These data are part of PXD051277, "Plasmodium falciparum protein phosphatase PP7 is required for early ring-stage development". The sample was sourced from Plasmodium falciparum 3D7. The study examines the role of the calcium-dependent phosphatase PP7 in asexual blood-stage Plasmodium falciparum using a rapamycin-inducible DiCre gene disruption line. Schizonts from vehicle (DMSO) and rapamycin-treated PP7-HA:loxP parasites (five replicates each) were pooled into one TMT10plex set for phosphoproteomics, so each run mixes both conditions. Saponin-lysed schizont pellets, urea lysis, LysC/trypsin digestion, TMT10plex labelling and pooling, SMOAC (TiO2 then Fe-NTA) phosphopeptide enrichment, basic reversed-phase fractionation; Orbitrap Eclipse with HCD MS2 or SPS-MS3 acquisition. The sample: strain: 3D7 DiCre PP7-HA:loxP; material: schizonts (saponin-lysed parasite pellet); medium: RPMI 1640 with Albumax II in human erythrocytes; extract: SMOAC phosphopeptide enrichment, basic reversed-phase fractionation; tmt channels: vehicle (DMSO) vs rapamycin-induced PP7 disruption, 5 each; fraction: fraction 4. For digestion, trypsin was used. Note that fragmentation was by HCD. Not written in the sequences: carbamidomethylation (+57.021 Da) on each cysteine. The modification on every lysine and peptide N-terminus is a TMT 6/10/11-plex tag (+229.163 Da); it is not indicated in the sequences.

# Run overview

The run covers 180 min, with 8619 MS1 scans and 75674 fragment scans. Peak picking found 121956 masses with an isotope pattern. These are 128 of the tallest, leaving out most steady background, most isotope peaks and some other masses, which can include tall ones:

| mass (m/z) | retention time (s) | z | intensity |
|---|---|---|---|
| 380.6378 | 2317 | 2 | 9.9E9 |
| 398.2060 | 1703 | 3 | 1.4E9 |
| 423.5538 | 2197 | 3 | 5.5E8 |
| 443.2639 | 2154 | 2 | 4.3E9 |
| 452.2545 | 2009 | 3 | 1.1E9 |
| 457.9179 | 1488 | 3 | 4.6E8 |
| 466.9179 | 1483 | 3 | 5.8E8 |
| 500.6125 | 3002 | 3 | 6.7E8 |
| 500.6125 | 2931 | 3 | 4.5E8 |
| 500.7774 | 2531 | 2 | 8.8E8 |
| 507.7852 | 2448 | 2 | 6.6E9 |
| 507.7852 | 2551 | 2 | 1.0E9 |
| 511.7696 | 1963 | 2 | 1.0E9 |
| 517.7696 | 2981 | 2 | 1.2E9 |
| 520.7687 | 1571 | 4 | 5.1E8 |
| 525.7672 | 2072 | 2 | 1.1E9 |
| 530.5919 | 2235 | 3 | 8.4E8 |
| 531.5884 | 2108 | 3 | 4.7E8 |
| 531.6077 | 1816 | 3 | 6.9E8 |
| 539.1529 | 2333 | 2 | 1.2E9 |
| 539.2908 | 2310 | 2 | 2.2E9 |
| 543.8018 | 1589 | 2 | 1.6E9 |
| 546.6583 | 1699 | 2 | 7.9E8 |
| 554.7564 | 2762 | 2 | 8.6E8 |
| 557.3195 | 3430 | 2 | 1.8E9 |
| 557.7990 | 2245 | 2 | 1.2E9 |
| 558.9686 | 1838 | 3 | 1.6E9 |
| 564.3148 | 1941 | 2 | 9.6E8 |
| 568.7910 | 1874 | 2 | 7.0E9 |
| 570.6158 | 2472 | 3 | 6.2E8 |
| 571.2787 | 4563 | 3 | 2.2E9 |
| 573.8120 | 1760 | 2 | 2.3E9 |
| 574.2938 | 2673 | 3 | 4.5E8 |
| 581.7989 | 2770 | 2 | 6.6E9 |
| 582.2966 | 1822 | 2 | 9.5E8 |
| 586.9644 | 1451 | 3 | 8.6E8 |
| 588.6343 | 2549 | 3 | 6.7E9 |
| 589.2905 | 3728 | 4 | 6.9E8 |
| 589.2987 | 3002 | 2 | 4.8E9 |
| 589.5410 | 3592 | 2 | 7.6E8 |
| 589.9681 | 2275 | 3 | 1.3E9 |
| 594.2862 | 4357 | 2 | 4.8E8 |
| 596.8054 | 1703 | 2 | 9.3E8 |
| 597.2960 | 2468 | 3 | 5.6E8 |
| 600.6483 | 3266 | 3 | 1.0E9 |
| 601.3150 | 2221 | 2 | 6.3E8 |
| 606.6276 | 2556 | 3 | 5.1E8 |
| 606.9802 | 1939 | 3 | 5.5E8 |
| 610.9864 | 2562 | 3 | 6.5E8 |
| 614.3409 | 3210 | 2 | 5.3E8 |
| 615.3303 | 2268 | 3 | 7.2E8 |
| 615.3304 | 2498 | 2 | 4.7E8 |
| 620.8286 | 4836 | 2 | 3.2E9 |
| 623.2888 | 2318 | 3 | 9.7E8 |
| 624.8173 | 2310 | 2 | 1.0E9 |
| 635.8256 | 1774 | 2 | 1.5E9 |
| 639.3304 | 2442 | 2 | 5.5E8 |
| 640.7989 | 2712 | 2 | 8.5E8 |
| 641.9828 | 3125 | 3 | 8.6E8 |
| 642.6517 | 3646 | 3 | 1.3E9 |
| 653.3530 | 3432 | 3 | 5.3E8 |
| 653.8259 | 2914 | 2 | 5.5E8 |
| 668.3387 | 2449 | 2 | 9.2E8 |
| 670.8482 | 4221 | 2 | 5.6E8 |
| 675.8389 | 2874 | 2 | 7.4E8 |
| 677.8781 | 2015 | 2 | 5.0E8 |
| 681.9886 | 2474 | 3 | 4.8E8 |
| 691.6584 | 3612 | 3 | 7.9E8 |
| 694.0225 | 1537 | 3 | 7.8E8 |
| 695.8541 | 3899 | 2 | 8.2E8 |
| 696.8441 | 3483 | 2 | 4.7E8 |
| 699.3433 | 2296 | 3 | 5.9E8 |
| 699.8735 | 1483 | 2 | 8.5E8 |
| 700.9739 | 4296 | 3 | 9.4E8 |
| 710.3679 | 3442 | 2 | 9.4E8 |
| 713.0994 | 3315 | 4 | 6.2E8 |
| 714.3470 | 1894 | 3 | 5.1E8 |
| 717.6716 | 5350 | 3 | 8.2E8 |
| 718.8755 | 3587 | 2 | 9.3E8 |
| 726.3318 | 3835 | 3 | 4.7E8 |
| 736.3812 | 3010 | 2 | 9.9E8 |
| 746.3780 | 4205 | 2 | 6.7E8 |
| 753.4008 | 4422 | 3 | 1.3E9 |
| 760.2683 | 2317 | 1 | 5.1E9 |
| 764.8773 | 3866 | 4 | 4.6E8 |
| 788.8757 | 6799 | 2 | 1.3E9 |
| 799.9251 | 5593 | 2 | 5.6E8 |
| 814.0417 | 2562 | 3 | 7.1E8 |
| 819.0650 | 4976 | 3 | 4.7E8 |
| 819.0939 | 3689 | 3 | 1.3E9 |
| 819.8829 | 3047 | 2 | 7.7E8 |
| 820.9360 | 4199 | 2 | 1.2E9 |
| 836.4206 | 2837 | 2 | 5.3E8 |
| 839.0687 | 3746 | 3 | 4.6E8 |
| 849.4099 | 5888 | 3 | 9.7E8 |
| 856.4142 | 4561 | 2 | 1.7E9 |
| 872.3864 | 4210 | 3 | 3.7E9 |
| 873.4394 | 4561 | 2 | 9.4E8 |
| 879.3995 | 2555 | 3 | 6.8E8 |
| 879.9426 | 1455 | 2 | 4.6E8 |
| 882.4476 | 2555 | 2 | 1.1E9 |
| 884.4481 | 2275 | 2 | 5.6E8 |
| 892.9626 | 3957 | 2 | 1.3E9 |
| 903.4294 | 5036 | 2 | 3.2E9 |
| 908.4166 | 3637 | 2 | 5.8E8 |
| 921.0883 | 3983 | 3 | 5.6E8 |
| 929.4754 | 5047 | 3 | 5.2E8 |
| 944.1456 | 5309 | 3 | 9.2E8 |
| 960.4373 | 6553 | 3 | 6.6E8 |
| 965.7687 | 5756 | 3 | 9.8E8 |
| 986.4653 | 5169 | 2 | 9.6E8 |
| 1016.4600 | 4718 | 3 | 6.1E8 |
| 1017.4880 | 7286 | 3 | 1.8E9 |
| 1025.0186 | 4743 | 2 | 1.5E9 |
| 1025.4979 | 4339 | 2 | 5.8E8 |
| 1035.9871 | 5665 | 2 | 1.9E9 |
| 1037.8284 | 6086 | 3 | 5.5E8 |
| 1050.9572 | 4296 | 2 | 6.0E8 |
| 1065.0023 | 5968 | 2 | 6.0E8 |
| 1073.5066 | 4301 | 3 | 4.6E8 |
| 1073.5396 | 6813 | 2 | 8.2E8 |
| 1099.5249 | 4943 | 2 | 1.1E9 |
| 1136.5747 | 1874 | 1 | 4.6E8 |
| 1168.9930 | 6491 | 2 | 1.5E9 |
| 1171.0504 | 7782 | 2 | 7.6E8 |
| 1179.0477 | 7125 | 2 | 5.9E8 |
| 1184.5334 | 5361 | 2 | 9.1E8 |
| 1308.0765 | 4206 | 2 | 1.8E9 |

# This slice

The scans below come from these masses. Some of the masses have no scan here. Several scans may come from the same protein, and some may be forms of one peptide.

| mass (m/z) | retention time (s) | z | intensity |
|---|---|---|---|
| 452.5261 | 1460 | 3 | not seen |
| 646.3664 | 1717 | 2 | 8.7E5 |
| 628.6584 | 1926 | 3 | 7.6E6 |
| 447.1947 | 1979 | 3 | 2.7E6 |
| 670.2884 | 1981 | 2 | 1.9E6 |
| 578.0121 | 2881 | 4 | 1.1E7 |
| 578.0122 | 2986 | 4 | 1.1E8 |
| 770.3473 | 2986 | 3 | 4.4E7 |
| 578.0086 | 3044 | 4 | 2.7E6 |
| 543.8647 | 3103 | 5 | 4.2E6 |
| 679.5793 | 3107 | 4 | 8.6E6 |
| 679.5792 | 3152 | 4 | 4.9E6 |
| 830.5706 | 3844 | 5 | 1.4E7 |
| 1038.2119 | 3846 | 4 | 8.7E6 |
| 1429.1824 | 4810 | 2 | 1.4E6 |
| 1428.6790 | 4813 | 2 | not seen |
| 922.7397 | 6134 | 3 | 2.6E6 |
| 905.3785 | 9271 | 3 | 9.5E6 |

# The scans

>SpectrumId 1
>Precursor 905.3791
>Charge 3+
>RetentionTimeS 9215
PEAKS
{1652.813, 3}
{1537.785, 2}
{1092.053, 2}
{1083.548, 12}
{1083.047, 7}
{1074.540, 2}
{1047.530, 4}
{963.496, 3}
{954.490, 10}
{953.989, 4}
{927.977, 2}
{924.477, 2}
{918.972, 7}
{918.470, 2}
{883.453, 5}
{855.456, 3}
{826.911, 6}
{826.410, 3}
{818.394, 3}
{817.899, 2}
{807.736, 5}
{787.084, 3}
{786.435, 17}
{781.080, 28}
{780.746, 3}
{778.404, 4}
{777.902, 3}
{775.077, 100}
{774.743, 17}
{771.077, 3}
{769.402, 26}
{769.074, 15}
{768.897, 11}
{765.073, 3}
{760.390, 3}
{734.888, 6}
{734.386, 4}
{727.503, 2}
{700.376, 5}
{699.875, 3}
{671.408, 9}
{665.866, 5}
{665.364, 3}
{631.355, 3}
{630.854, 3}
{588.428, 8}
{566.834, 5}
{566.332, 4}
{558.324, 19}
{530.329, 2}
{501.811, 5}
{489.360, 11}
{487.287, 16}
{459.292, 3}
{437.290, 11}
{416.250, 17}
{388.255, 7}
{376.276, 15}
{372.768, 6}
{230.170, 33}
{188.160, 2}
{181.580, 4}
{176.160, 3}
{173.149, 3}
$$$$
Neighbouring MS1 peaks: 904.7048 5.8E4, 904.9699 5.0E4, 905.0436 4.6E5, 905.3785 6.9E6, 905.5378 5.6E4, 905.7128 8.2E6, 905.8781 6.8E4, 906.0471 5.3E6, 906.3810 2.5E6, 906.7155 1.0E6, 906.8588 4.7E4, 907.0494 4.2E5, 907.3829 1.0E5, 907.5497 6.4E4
Putative IDs: no reliable match

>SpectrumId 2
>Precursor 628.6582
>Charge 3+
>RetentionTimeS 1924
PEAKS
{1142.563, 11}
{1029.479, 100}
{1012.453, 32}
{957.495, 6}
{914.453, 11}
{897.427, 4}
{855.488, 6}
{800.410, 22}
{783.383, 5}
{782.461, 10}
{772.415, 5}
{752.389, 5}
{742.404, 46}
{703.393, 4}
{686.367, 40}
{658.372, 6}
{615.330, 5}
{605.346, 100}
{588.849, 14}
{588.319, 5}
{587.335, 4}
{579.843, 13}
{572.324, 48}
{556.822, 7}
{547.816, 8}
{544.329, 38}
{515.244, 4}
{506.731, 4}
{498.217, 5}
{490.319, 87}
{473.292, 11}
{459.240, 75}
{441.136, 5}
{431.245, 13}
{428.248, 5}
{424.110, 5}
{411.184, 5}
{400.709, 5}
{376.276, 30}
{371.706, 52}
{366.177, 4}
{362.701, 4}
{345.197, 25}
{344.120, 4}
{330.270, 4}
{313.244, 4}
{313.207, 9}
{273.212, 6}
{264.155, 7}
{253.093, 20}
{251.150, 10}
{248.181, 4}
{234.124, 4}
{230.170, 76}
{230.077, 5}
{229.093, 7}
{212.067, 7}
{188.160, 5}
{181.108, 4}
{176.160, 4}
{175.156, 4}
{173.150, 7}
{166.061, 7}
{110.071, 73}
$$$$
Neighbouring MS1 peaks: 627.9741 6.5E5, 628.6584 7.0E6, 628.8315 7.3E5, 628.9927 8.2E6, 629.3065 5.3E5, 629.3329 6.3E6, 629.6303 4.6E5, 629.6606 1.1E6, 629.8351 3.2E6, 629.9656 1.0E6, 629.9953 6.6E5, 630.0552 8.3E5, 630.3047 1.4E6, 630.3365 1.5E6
Putative IDs:
  DNINNNDIHDNK [very strong, 99%]
Source protein: U1 small nuclear ribonucleoprotein C (PF08_0084, Q8IAW3)
Peak annotations: {"376.276": "y1", "490.319": "y2", "605.346": "y3", "742.404": "y4", "371.706": "y4^2", "855.488": "y5", "428.248": "y5^2", "345.197": "b1", "459.240": "b2", "572.324": "b3", "686.367": "b4", "800.410": "b5", "914.453": "b6", "1029.479": "b7", "1142.563": "b8", "473.292": "y2-NH3", "587.335": "y3-H2O", "588.319": "y3-NH3", "362.701": "y4-H2O^2", "783.383": "b5-NH3", "897.427": "b6-NH3", "1012.453": "b7-NH3", "431.245": "a2", "544.329": "a3", "658.372": "a4", "772.415": "a5", "229.093": "int NN", "230.077": "int ND", "251.150": "int IH", "253.093": "int HD", "344.120": "int NND", "366.177": "int DIH", "110.071": "H immonium", "230.170": "intact tag"}

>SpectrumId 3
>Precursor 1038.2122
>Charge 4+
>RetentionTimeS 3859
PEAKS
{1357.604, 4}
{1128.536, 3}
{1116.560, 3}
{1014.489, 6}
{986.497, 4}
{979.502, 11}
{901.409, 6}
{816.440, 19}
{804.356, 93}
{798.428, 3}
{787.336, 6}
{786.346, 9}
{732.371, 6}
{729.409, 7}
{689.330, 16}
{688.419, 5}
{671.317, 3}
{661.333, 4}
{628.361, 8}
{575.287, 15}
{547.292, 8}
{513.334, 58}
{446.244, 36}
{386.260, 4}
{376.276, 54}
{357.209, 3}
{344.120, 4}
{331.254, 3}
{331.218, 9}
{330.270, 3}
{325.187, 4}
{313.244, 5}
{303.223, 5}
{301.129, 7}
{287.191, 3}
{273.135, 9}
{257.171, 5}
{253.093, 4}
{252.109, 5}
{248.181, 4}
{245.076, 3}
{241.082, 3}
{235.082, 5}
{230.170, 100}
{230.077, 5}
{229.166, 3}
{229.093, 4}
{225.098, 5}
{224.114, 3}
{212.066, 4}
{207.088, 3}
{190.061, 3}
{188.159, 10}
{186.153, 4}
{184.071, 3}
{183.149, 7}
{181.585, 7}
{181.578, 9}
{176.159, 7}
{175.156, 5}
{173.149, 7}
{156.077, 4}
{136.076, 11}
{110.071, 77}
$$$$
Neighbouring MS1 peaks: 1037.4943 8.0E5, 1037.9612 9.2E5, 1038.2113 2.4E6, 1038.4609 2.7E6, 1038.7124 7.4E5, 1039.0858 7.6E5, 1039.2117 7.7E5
Putative IDs:
  TDENDPINNDNLNNTRNFS[Phospho]YEENHYSTDHK as its M+1 isotope [weak, 55%]
  TDENDPINNDNLNNT[Phospho]RNFSYEENHYSTDHK as its M+1 isotope [very weak, 35%]
  TDENDPINNDNLNNTRNFSY[Phospho]EENHYSTDHK as its M+1 isotope [very weak, 5%]
The doubt is over which residue is modified.
Source protein: U1 small nuclear ribonucleoprotein C (PF08_0084, Q8IAW3)
Peak annotations for the first candidate: {"376.276": "y1", "513.334": "y2", "257.171": "y2^2", "628.361": "y3", "729.409": "y4", "816.440": "y5", "979.502": "y6", "1116.560": "y7", "331.218": "b1", "446.244": "b2", "575.287": "b3", "689.330": "b4", "804.356": "b5", "901.409": "b6", "1014.489": "b7", "1128.536": "b8", "1357.604": "b10", "798.428": "y5-H2O", "671.317": "b4-H2O", "786.346": "b5-H2O", "787.336": "b5-NH3", "303.223": "a1", "547.292": "a3", "661.333": "a4", "986.497": "a7", "224.114": "int NH-CO", "225.098": "int DH-CO", "229.093": "int NN", "230.077": "int ND", "245.076": "int DE", "252.109": "int NH", "253.093": "int DH", "273.135": "int HY-CO", "301.129": "int HY", "325.187": "int PIN", "344.120": "int NND", "110.071": "H immonium", "136.076": "Y immonium", "230.170": "intact tag"}

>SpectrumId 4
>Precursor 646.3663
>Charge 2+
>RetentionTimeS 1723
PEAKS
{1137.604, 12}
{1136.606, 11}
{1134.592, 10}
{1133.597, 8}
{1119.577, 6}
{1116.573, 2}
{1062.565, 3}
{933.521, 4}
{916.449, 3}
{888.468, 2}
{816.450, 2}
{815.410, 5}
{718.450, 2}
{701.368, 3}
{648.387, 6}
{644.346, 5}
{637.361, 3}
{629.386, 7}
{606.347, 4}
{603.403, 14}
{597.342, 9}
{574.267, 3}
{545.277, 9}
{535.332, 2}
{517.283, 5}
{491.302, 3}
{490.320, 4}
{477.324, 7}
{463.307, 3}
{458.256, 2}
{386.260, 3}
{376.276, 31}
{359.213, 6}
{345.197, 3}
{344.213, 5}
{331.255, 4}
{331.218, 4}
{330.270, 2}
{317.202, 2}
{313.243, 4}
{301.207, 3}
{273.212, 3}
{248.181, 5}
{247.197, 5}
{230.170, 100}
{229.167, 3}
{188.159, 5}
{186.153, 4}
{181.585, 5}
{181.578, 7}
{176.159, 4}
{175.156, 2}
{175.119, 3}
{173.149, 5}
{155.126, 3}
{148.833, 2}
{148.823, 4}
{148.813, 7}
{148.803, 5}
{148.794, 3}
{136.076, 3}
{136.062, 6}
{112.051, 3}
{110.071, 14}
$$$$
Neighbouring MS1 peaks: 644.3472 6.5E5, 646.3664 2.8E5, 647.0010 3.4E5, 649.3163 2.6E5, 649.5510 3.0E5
Putative IDs:
  EGEVGNTK [very strong, 99%]
Source protein: Deubiquitinating enzyme MINDY-3/4 conserved domain-containing protein (PF3D7_0630600, C6KTE1)
Peak annotations: {"376.276": "y1", "477.324": "y2", "648.387": "y4", "933.521": "y7", "359.213": "b1", "545.277": "b3", "644.346": "b4", "701.368": "b5", "815.410": "b6", "916.449": "b7", "458.256": "y7-H2O^2", "331.218": "a1", "517.283": "a3", "888.468": "a7", "637.361": "precursor-H2O^2", "230.170": "intact tag"}

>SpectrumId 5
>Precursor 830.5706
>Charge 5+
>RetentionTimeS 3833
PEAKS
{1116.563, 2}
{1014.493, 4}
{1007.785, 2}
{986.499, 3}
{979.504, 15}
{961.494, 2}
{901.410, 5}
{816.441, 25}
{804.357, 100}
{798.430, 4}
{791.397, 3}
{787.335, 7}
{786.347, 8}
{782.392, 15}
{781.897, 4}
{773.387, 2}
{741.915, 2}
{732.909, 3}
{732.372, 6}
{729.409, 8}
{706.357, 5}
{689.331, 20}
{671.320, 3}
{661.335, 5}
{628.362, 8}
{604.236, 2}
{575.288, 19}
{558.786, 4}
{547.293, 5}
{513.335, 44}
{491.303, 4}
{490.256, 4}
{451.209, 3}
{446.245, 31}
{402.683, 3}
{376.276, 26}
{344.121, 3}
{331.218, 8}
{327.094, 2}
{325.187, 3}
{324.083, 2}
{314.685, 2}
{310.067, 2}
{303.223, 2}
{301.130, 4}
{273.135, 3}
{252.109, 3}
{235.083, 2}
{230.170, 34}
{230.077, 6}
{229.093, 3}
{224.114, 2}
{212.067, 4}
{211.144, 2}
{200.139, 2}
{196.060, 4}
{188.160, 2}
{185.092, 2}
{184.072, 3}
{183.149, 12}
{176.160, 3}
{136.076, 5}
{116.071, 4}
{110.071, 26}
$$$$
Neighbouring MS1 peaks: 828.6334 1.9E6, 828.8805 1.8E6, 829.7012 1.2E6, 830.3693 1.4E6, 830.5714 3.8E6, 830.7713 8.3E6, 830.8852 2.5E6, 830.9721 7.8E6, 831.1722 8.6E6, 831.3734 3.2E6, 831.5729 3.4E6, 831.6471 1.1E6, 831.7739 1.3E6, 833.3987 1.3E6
Putative IDs:
  TDENDPINNDNLNNTRNFS[Phospho]YEENHYSTDHK [weak, 55%]
  TDENDPINNDNLNNT[Phospho]RNFSYEENHYSTDHK [very weak, 35%]
  TDENDPINNDNLNNTRNFSY[Phospho]EENHYSTDHK [very weak, 10%]
The doubt is over which residue is modified.
Source protein: U1 small nuclear ribonucleoprotein C (PF08_0084, Q8IAW3)
Peak annotations for the first candidate: {"376.276": "y1", "513.335": "y2", "628.362": "y3", "314.685": "y3^2", "729.409": "y4", "816.441": "y5", "979.504": "y6", "490.256": "y6^2", "1116.563": "y7", "558.786": "y7^2", "331.218": "b1", "446.245": "b2", "575.288": "b3", "689.331": "b4", "804.357": "b5", "901.410": "b6", "1014.493": "b7", "798.430": "y5-H2O", "961.494": "y6-H2O", "671.320": "b4-H2O", "786.347": "b5-H2O", "787.335": "b5-NH3", "303.223": "a1", "547.293": "a3", "661.335": "a4", "986.499": "a7", "183.149": "int PI-CO", "211.144": "int PI", "224.114": "int NH-CO", "229.093": "int NN", "230.077": "int ND", "252.109": "int NH", "273.135": "int HY-CO", "301.130": "int HY", "325.187": "int PIN", "344.121": "int NND", "110.071": "H immonium", "136.076": "Y immonium", "230.170": "intact tag"}

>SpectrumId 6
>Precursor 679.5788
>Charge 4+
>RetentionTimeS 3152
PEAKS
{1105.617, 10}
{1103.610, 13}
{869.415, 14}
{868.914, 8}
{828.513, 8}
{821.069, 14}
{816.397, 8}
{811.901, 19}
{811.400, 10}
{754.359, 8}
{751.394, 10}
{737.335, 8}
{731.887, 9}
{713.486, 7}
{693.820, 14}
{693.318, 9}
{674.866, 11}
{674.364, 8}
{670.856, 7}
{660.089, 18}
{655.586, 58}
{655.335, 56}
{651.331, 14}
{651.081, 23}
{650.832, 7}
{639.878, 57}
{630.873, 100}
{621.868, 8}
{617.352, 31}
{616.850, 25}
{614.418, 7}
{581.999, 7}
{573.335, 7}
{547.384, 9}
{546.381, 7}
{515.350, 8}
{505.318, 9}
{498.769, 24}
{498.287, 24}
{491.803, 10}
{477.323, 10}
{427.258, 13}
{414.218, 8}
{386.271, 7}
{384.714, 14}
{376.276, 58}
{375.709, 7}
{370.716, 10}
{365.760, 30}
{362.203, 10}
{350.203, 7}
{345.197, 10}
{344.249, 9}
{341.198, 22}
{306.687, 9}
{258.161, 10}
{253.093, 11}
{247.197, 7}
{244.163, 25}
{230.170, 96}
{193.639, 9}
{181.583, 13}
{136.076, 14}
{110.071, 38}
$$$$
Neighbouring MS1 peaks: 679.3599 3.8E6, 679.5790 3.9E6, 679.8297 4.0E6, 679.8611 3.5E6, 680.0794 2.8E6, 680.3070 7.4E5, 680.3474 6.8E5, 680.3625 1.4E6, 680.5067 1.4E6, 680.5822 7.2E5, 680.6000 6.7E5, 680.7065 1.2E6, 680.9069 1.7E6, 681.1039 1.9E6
Putative IDs:
  REPS[Phospho]SIDCNDSYHDVVRK [moderate, 65%]
  REPSS[Phospho]IDCNDSYHDVVRK [very weak, 30%]
The doubt is over which residue is modified.
Source protein: Deubiquitinating enzyme MINDY-3/4 conserved domain-containing protein (PF3D7_0630600, C6KTE1)
Peak annotations for the first candidate: {"376.276": "y1", "365.760": "y4^2", "491.803": "y6^2", "573.335": "y7^2", "616.850": "y8^2", "674.364": "y9^2", "811.400": "y11^2", "868.914": "y12^2", "386.271": "b1", "193.639": "b1^2", "258.161": "b2^2", "306.687": "b3^2", "515.350": "y2-NH3", "614.418": "y3-NH3", "713.486": "y4-NH3", "828.513": "y5-NH3", "498.287": "b2-NH3", "341.198": "b4-H3PO4^2", "384.714": "b5-H3PO4^2", "498.769": "b7-H3PO4^2", "693.318": "b10-H3PO4^2", "110.071": "H immonium", "136.076": "Y immonium", "230.170": "intact tag", "617.352": "y8^2 iso1", "674.866": "y9^2 iso1", "693.820": "b10-H3PO4^2 iso1", "811.901": "y11^2 iso1", "869.415": "y12^2 iso1"}

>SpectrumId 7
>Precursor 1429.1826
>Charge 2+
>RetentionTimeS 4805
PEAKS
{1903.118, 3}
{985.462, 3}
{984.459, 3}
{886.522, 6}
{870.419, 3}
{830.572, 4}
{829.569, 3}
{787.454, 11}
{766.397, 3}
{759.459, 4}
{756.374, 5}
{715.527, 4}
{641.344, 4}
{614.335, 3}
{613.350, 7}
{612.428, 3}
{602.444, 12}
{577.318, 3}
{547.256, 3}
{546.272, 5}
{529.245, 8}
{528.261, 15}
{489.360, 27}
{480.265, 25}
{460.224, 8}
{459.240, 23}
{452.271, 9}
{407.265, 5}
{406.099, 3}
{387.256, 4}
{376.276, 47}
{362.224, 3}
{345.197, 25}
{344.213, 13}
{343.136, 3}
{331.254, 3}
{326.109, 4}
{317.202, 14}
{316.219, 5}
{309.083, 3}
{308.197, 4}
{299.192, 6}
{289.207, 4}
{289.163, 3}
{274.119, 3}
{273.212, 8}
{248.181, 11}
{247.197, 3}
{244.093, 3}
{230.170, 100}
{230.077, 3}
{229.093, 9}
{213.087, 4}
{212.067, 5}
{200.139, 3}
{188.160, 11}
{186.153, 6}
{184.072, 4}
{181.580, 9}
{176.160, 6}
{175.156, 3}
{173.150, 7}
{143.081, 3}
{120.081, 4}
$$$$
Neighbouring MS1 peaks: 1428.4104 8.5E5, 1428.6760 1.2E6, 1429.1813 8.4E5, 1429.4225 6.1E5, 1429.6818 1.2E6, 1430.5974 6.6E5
Putative IDs:
  NDSINNNS[Phospho]SSNNNNNN[Deamidated]NIILK as its M+1 isotope [very weak, 15%]
  NDSINNNS[Phospho]SSNNN[Deamidated]NNNNIILK as its M+1 isotope [very weak, 10%]
  NDSINNNS[Phospho]SSNNNN[Deamidated]NNNIILK as its M+1 isotope [very weak, 10%]
  NDSINNNS[Phospho]SSNN[Deamidated]NNNNNIILK as its M+1 isotope [very weak, 10%]
Source protein: Deubiquitinating enzyme MINDY-3/4 conserved domain-containing protein (PF3D7_0630600, C6KTE1), if the peptide is right
Peak annotations for the first candidate: {"376.276": "y1", "489.360": "y2", "602.444": "y3", "715.527": "y4", "829.569": "y5", "985.462": "y15^2", "344.213": "b1", "459.240": "b2", "546.272": "b3", "528.261": "b3-H2O", "529.245": "b3-NH3", "641.344": "b4-H2O", "756.374": "b5-NH3", "870.419": "b6-NH3", "984.459": "b7-NH3", "316.219": "a1", "343.136": "int NNN", "230.170": "intact tag", "830.572": "y5 iso1"}

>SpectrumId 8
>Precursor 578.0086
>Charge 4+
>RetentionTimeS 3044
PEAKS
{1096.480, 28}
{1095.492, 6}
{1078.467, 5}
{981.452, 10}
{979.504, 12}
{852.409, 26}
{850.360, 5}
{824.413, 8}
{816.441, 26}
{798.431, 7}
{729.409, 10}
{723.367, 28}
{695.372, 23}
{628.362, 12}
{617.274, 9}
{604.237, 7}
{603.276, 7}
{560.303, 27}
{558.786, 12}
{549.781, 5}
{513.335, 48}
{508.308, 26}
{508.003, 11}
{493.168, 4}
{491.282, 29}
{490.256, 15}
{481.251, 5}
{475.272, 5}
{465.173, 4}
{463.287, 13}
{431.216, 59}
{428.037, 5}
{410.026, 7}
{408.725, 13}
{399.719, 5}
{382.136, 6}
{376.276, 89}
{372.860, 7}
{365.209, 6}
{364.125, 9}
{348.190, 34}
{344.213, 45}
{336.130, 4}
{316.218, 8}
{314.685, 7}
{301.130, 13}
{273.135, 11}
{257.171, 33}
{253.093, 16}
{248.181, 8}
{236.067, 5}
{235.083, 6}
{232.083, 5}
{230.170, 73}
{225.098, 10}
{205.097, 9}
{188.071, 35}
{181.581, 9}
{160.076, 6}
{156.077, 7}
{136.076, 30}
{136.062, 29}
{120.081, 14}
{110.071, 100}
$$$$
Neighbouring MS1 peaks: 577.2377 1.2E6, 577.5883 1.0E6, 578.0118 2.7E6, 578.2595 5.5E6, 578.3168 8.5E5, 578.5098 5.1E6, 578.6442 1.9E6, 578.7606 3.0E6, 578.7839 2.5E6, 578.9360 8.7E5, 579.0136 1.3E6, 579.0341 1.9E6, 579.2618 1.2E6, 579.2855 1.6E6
Putative IDs:
  NFS[Phospho]YEENHYSTDHK [strong, 90%]
Source protein: U1 small nuclear ribonucleoprotein C (PF08_0084, Q8IAW3)
Peak annotations: {"376.276": "y1", "513.335": "y2", "257.171": "y2^2", "628.362": "y3", "314.685": "y3^2", "729.409": "y4", "365.209": "y4^2", "816.441": "y5", "408.725": "y5^2", "979.504": "y6", "490.256": "y6^2", "558.786": "y7^2", "372.860": "y7^3", "344.213": "b1", "491.282": "b2", "798.431": "y5-H2O", "399.719": "y5-H2O^2", "481.251": "y6-H2O^2", "549.781": "y7-H2O^2", "560.303": "b3-H3PO4", "723.367": "b4-H3PO4", "852.409": "b5-H3PO4", "981.452": "b6-H3PO4", "1095.492": "b7-H3PO4", "316.218": "a1", "463.287": "a2", "225.098": "int DH-CO", "253.093": "int DH", "273.135": "int HY-CO", "301.130": "int HY", "110.071": "H immonium", "120.081": "F immonium", "136.076": "Y immonium", "230.170": "intact tag"}

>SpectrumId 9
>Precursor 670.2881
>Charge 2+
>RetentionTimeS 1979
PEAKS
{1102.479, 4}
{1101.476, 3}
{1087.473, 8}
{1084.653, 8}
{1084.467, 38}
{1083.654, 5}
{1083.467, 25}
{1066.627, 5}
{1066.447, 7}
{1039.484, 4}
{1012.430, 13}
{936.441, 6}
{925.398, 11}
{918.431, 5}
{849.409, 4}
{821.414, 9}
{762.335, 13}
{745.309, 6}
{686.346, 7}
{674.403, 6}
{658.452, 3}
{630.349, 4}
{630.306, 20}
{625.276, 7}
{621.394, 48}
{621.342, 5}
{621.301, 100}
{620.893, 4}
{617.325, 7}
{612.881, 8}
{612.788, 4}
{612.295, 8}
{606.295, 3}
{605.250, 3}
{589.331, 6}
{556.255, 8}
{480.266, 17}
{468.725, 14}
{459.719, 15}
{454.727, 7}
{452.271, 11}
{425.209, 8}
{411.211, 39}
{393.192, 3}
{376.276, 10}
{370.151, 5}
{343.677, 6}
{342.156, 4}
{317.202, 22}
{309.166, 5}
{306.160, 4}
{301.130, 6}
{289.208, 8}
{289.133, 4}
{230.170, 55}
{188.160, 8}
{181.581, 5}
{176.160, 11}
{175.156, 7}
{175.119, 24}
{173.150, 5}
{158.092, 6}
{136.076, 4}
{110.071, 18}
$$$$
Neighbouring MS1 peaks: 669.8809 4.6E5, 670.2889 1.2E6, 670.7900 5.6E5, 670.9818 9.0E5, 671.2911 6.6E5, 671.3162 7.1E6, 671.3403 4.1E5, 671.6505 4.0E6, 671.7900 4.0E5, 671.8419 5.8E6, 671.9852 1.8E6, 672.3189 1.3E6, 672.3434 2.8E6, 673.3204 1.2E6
Putative IDs:
  SYHS[Phospho]YSMR [very strong, 99%]
Source protein: U1 small nuclear ribonucleoprotein C (PF08_0084, Q8IAW3)
Peak annotations: {"175.119": "y1", "306.160": "y2", "393.192": "y3", "556.255": "y4", "317.202": "b1", "480.266": "b2", "617.325": "b3", "158.092": "y1-NH3", "289.133": "y2-NH3", "625.276": "y5-H3PO4", "762.335": "y6-H3PO4", "925.398": "y7-H3PO4", "686.346": "b4-H3PO4", "343.677": "b4-H3PO4^2", "849.409": "b5-H3PO4", "425.209": "b5-H3PO4^2", "936.441": "b6-H3PO4", "468.725": "b6-H3PO4^2", "289.208": "a1", "452.271": "a2", "589.331": "a3", "621.301": "precursor-H3PO4^2", "301.130": "int YH", "110.071": "H immonium", "136.076": "Y immonium", "230.170": "intact tag"}

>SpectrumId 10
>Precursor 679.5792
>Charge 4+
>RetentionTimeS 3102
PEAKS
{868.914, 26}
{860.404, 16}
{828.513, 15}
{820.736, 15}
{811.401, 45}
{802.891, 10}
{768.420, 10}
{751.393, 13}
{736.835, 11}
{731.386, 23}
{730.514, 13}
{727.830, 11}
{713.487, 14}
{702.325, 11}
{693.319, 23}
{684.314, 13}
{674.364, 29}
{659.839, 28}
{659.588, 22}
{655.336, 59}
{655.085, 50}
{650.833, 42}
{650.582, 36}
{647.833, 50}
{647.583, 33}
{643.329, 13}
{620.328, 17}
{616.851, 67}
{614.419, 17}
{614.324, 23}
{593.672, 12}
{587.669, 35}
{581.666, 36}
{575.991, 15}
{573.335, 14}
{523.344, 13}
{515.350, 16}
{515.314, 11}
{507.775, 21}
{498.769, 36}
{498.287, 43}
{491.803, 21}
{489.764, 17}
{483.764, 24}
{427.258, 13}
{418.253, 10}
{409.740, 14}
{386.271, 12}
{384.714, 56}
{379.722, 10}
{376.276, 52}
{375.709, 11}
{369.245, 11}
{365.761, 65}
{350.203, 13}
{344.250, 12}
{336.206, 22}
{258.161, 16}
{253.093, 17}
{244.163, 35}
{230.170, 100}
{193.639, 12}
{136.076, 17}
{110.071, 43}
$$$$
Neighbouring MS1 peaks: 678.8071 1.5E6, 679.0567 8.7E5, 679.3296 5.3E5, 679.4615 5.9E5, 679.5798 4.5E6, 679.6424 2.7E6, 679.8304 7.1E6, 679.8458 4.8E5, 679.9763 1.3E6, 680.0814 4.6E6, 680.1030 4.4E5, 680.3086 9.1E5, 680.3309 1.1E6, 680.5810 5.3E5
Putative IDs:
  REPSS[Phospho]IDCNDSYHDVVRK [strong, 95%]
Source protein: Deubiquitinating enzyme MINDY-3/4 conserved domain-containing protein (PF3D7_0630600, C6KTE1)
Peak annotations: {"376.276": "y1", "730.514": "y4", "365.761": "y4^2", "491.803": "y6^2", "573.335": "y7^2", "616.851": "y8^2", "674.364": "y9^2", "731.386": "y10^2", "811.401": "y11^2", "868.914": "y12^2", "386.271": "b1", "193.639": "b1^2", "515.314": "b2", "258.161": "b2^2", "350.203": "b4^2", "515.350": "y2-NH3", "614.419": "y3-NH3", "713.487": "y4-NH3", "828.513": "y5-NH3", "802.891": "y11-NH3^2", "860.404": "y12-NH3^2", "498.287": "b2-NH3", "768.420": "b5-H3PO4", "384.714": "b5-H3PO4^2", "498.769": "b7-H3PO4^2", "693.319": "b10-H3PO4^2", "736.835": "b11-H3PO4^2", "655.085": "precursor-H3PO4^4", "253.093": "int HD", "110.071": "H immonium", "136.076": "Y immonium", "230.170": "intact tag", "655.336": "precursor-H3PO4^4 iso1"}

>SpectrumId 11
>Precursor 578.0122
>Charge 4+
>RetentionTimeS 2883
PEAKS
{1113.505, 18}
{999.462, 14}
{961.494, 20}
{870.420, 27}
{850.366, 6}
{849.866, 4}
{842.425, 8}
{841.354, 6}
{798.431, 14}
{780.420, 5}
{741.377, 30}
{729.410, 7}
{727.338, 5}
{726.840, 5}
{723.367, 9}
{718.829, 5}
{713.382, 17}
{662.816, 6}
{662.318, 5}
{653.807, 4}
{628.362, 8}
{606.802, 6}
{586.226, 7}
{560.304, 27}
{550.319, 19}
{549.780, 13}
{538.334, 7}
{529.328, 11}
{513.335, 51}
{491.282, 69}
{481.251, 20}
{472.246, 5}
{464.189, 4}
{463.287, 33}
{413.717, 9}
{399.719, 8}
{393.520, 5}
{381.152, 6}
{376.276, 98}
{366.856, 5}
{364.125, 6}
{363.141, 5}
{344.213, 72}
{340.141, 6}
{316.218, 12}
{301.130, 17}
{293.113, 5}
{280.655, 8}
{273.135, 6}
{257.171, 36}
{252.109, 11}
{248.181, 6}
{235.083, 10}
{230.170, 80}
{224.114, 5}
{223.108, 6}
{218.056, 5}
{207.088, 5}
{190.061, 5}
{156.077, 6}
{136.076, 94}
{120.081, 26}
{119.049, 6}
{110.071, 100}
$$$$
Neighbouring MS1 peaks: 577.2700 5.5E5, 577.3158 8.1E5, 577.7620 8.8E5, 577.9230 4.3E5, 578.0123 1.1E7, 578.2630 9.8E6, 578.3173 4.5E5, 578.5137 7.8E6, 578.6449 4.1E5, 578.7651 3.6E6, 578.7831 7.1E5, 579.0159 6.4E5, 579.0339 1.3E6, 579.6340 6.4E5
Same precursor as scan 8, but 3 min earlier. A modification may sit on another residue here, which would move the fragments between the two sites. Shared peaks include that scan's b1, b2, y1, y2, y2^2, y3 and y4.
Putative IDs:
  NFSYEENHYS[Phospho]TDHK [very strong, 98%]
Source protein: U1 small nuclear ribonucleoprotein C (PF08_0084, Q8IAW3)
Peak annotations: {"376.276": "y1", "513.335": "y2", "257.171": "y2^2", "628.362": "y3", "729.410": "y4", "344.213": "b1", "491.282": "b2", "741.377": "b4", "870.420": "b5", "999.462": "b6", "1113.505": "b7", "798.431": "y5-H3PO4", "399.719": "y5-H3PO4^2", "961.494": "y6-H3PO4", "481.251": "y6-H3PO4^2", "549.780": "y7-H3PO4^2", "606.802": "y8-H3PO4^2", "560.304": "b3-H2O", "723.367": "b4-H2O", "849.866": "b12-H3PO4^2", "316.218": "a1", "463.287": "a2", "550.319": "a3", "713.382": "a4", "842.425": "a5", "224.114": "int NH-CO", "252.109": "int NH", "273.135": "int HY-CO", "293.113": "int YE", "301.130": "int HY", "363.141": "int ENH-H2O", "381.152": "int ENH", "110.071": "H immonium", "120.081": "F immonium", "136.076": "Y immonium", "230.170": "intact tag", "850.366": "b12-H3PO4^2 iso1"}

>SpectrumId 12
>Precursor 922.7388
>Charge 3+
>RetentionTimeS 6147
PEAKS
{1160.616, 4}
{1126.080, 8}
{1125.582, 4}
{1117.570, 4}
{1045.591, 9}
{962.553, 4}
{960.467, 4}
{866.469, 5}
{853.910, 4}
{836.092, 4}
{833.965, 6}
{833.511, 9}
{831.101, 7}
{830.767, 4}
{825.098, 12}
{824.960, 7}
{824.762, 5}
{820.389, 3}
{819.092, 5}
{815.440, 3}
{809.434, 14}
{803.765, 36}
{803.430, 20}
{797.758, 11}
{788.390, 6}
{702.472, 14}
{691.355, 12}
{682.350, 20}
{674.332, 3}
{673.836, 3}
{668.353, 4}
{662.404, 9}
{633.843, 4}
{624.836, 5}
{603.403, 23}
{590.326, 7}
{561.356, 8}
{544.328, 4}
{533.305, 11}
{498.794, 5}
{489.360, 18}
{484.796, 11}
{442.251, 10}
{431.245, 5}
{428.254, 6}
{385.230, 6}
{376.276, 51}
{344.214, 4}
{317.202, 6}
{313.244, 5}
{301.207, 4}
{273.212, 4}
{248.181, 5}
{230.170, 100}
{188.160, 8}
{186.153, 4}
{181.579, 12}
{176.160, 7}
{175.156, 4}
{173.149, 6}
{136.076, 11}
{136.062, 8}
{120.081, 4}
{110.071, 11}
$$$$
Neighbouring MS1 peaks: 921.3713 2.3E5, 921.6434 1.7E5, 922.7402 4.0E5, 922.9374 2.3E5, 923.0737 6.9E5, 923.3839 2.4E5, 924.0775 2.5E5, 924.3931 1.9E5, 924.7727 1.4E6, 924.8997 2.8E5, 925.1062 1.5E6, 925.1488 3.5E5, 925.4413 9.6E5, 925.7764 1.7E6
Putative IDs: no peptide assigned

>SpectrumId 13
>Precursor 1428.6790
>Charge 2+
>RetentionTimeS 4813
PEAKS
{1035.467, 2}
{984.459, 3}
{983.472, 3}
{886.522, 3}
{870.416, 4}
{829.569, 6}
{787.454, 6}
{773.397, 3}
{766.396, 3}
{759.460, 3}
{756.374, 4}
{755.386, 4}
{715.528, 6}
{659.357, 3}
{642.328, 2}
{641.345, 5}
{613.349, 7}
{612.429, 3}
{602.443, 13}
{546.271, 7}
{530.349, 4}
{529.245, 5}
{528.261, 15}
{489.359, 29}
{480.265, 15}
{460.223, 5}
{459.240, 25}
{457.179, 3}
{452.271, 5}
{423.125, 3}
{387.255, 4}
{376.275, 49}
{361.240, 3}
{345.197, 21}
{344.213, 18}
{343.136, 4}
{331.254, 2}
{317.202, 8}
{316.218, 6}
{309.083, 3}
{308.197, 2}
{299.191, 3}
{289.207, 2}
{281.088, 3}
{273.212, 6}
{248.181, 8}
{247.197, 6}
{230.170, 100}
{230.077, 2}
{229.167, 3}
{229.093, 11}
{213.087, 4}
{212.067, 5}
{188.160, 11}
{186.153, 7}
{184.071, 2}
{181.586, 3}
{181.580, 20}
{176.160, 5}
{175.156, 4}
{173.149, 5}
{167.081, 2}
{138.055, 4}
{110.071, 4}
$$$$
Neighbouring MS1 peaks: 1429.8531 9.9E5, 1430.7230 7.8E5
Putative IDs:
  NDSINNNS[Phospho]SSNNNNNN[Deamidated]NIILK [very weak, 20%]
  NDSINNNS[Phospho]SSNNN[Deamidated]NNNNIILK [very weak, 10%]
  NDSINNNS[Phospho]SSNNNN[Deamidated]NNNIILK [very weak, 10%]
  NDSINNNS[Phospho]SSNN[Deamidated]NNNNNIILK [very weak, 10%]
Source protein: Deubiquitinating enzyme MINDY-3/4 conserved domain-containing protein (PF3D7_0630600, C6KTE1), if the peptide is right
Peak annotations for the first candidate: {"376.275": "y1", "489.359": "y2", "602.443": "y3", "715.528": "y4", "829.569": "y5", "344.213": "b1", "459.240": "b2", "546.271": "b3", "659.357": "b4", "773.397": "b5", "528.261": "b3-H2O", "529.245": "b3-NH3", "641.345": "b4-H2O", "642.328": "b4-NH3", "755.386": "b5-H2O", "756.374": "b5-NH3", "870.416": "b6-NH3", "983.472": "b7-H2O", "984.459": "b7-NH3", "316.218": "a1", "343.136": "int NNN", "457.179": "int NNNN", "230.170": "intact tag"}

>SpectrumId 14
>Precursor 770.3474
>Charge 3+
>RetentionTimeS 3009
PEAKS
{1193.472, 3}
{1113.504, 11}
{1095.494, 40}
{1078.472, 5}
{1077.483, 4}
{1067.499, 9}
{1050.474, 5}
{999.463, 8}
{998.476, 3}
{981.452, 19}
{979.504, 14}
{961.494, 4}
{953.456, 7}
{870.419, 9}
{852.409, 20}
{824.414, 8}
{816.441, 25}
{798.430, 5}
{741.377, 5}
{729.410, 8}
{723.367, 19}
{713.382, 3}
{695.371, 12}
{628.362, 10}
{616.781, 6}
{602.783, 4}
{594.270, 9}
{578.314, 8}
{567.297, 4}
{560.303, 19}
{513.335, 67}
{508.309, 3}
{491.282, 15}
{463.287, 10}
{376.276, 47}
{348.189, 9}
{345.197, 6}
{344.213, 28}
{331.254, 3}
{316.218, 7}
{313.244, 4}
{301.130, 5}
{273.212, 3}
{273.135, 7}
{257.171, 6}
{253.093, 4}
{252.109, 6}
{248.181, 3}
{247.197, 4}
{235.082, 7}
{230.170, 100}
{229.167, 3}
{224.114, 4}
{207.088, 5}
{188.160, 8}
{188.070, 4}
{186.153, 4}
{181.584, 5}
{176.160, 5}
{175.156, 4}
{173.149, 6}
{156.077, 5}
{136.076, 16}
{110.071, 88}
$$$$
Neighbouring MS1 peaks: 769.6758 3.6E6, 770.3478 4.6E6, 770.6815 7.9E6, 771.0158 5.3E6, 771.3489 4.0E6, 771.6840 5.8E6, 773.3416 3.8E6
Same neutral mass as scan 11, at another charge, but 2 min later. A modification may sit on another residue here, which would move the fragments between the two sites. Shared peaks include scan 11's b1, b2, y1, y2, y2^2, y3 and y4.
Putative IDs:
  NFS[Phospho]YEENHYSTDHK [very strong, 99%]
Source protein: U1 small nuclear ribonucleoprotein C (PF08_0084, Q8IAW3)
Peak annotations: {"376.276": "y1", "513.335": "y2", "257.171": "y2^2", "628.362": "y3", "729.410": "y4", "816.441": "y5", "979.504": "y6", "344.213": "b1", "491.282": "b2", "1193.472": "b7", "798.430": "y5-H2O", "961.494": "y6-H2O", "560.303": "b3-H3PO4", "723.367": "b4-H3PO4", "852.409": "b5-H3PO4", "981.452": "b6-H3PO4", "1095.494": "b7-H3PO4", "616.781": "b8-H3PO4^2", "316.218": "a1", "463.287": "a2", "224.114": "int NH-CO", "252.109": "int NH", "253.093": "int DH", "273.135": "int HY-CO", "301.130": "int HY", "110.071": "H immonium", "136.076": "Y immonium", "230.170": "intact tag"}

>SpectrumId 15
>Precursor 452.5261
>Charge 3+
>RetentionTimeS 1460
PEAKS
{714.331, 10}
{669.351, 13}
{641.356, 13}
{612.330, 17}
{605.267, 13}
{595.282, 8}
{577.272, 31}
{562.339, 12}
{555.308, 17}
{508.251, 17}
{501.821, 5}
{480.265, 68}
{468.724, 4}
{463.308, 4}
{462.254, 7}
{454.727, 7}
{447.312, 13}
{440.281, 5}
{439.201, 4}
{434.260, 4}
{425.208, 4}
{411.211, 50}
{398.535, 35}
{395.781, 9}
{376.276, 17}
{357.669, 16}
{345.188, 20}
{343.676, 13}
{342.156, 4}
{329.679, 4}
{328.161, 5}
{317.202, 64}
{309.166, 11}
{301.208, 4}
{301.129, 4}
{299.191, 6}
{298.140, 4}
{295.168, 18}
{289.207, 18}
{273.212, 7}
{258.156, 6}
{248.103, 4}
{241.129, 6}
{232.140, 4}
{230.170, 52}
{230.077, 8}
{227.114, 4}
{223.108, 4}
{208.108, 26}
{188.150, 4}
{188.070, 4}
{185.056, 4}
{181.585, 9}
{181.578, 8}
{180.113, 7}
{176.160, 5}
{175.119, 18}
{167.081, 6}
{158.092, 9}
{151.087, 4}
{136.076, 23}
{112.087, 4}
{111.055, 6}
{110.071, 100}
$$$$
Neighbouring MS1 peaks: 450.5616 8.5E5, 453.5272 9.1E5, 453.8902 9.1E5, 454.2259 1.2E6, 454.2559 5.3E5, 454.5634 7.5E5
Relative to scan 9, this peptide measures about 15.99 Da heavier. Shared peaks include that scan's b1, b2 and y1.
Putative IDs:
  SYHS[Phospho]YSM[Oxidation]R [strong, 95%]
Source protein: U1 small nuclear ribonucleoprotein C (PF08_0084, Q8IAW3)
Peak annotations: {"175.119": "y1", "317.202": "b1", "480.265": "b2", "309.166": "b3^2", "158.092": "y1-NH3", "258.156": "y2-CH4SO", "345.188": "y3-CH4SO", "508.251": "y4-CH4SO", "462.254": "b2-H2O", "343.676": "b4-H3PO4^2", "425.208": "b5-H3PO4^2", "468.724": "b6-H3PO4^2", "289.207": "a1", "110.071": "H immonium", "112.087": "R-NH3 immonium", "136.076": "Y immonium", "230.170": "intact tag"}

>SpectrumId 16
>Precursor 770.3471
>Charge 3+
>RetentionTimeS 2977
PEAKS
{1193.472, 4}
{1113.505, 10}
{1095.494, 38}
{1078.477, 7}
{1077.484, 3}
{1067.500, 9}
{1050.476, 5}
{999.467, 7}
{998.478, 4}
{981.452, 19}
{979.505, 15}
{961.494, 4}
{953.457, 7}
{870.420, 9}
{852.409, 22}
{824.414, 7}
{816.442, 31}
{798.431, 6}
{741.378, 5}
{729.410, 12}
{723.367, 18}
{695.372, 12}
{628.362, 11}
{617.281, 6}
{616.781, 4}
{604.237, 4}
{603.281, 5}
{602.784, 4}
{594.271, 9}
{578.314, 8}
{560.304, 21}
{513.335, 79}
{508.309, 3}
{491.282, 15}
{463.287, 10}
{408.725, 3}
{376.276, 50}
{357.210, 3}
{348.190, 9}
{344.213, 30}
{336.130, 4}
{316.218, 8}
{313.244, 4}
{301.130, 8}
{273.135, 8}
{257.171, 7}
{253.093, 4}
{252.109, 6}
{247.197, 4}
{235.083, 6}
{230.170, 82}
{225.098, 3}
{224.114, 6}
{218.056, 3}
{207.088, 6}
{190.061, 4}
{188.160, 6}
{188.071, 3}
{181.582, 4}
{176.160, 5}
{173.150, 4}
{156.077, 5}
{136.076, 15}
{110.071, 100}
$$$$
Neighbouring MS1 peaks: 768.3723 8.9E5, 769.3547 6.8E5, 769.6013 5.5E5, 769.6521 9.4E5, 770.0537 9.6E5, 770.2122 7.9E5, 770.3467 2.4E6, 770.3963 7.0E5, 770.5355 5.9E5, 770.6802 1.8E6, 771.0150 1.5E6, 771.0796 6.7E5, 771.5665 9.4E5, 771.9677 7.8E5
Same neutral mass as scan 11, at another charge, but 2 min later. A modification may sit on another residue here, which would move the fragments between the two sites. Shared peaks include that scan's b1, b2, y1, y2, y2^2, y3 and y4.
Putative IDs:
  NFS[Phospho]YEENHYSTDHK [very strong, 99%]
Source protein: U1 small nuclear ribonucleoprotein C (PF08_0084, Q8IAW3)
Peak annotations: {"376.276": "y1", "513.335": "y2", "257.171": "y2^2", "628.362": "y3", "729.410": "y4", "816.442": "y5", "408.725": "y5^2", "979.505": "y6", "344.213": "b1", "491.282": "b2", "1193.472": "b7", "798.431": "y5-H2O", "961.494": "y6-H2O", "560.304": "b3-H3PO4", "723.367": "b4-H3PO4", "852.409": "b5-H3PO4", "981.452": "b6-H3PO4", "1095.494": "b7-H3PO4", "616.781": "b8-H3PO4^2", "316.218": "a1", "463.287": "a2", "224.114": "int NH-CO", "225.098": "int DH-CO", "252.109": "int NH", "253.093": "int DH", "273.135": "int HY-CO", "301.130": "int HY", "110.071": "H immonium", "136.076": "Y immonium", "230.170": "intact tag", "617.281": "b8-H3PO4^2 iso1"}

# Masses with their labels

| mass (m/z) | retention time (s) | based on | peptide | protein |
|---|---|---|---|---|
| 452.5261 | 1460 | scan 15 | SYHS[Phospho]YSM[Oxidation]R | PF08_0084 |
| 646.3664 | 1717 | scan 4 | EGEVGNTK | Deubiquitinating enzyme MINDY-3/4 conserved domain-containing protein (C6KTE1) |
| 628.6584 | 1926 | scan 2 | DNINNNDIHDNK | PF08_0084 |
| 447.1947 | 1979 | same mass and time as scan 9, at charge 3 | SYHS[Phospho]YSMR | PF08_0084 |
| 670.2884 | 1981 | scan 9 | SYHS[Phospho]YSMR | PF08_0084 |
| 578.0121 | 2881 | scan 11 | NFSYEENHYS[Phospho]TDHK | PF08_0084 |
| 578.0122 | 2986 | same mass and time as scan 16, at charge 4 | NFS[Phospho]YEENHYSTDHK | PF08_0084 |
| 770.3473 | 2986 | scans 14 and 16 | NFS[Phospho]YEENHYSTDHK | PF08_0084 |
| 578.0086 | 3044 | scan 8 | NFS[Phospho]YEENHYSTDHK | PF08_0084 |
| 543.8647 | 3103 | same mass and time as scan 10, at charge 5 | REPSS[Phospho]IDCNDSYHDVVRK | Deubiquitinating enzyme MINDY-3/4 conserved domain-containing protein (C6KTE1) |
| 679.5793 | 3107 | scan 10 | REPSS[Phospho]IDCNDSYHDVVRK | Deubiquitinating enzyme MINDY-3/4 conserved domain-containing protein (C6KTE1) |
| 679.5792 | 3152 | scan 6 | REPS[Phospho]SIDCNDSYHDVVRK (site uncertain) | Deubiquitinating enzyme MINDY-3/4 conserved domain-containing protein (C6KTE1) |
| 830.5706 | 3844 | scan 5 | TDENDPINNDNLNNTRNFS[Phospho]YEENHYSTDHK (site uncertain) | PF08_0084 |
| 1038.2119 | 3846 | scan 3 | TDENDPINNDNLNNTRNFS[Phospho]YEENHYSTDHK as its M+1 isotope (site uncertain) | PF08_0084 |
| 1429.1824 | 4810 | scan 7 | NDSINNNS[Phospho]SSNNNNNN[Deamidated]NIILK as its M+1 isotope (only a guess) | Deubiquitinating enzyme MINDY-3/4 conserved domain-containing protein (C6KTE1), if the peptide is right |
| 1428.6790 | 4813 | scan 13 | NDSINNNS[Phospho]SSNNNNNN[Deamidated]NIILK (only a guess) | Deubiquitinating enzyme MINDY-3/4 conserved domain-containing protein (C6KTE1), if the peptide is right |
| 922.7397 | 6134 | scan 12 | not assigned | - |
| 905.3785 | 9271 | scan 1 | not assigned | - |

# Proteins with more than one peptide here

- Scans 2, 3, 5, 8, 9, 11, 14, 15 and 16: 4 peptides of U1 small nuclear ribonucleoprotein C (PF08_0084, Q8IAW3). These scans cover residues 86-93, 173-184 and 187-216 of its 235 residues.
- Scans 4, 6 and 10: 2 peptides of Deubiquitinating enzyme MINDY-3/4 conserved domain-containing protein (PF3D7_0630600, C6KTE1). These scans cover residues 62-79 and 318-325 of its 935 residues. Scans 7 and 13 may belong here too.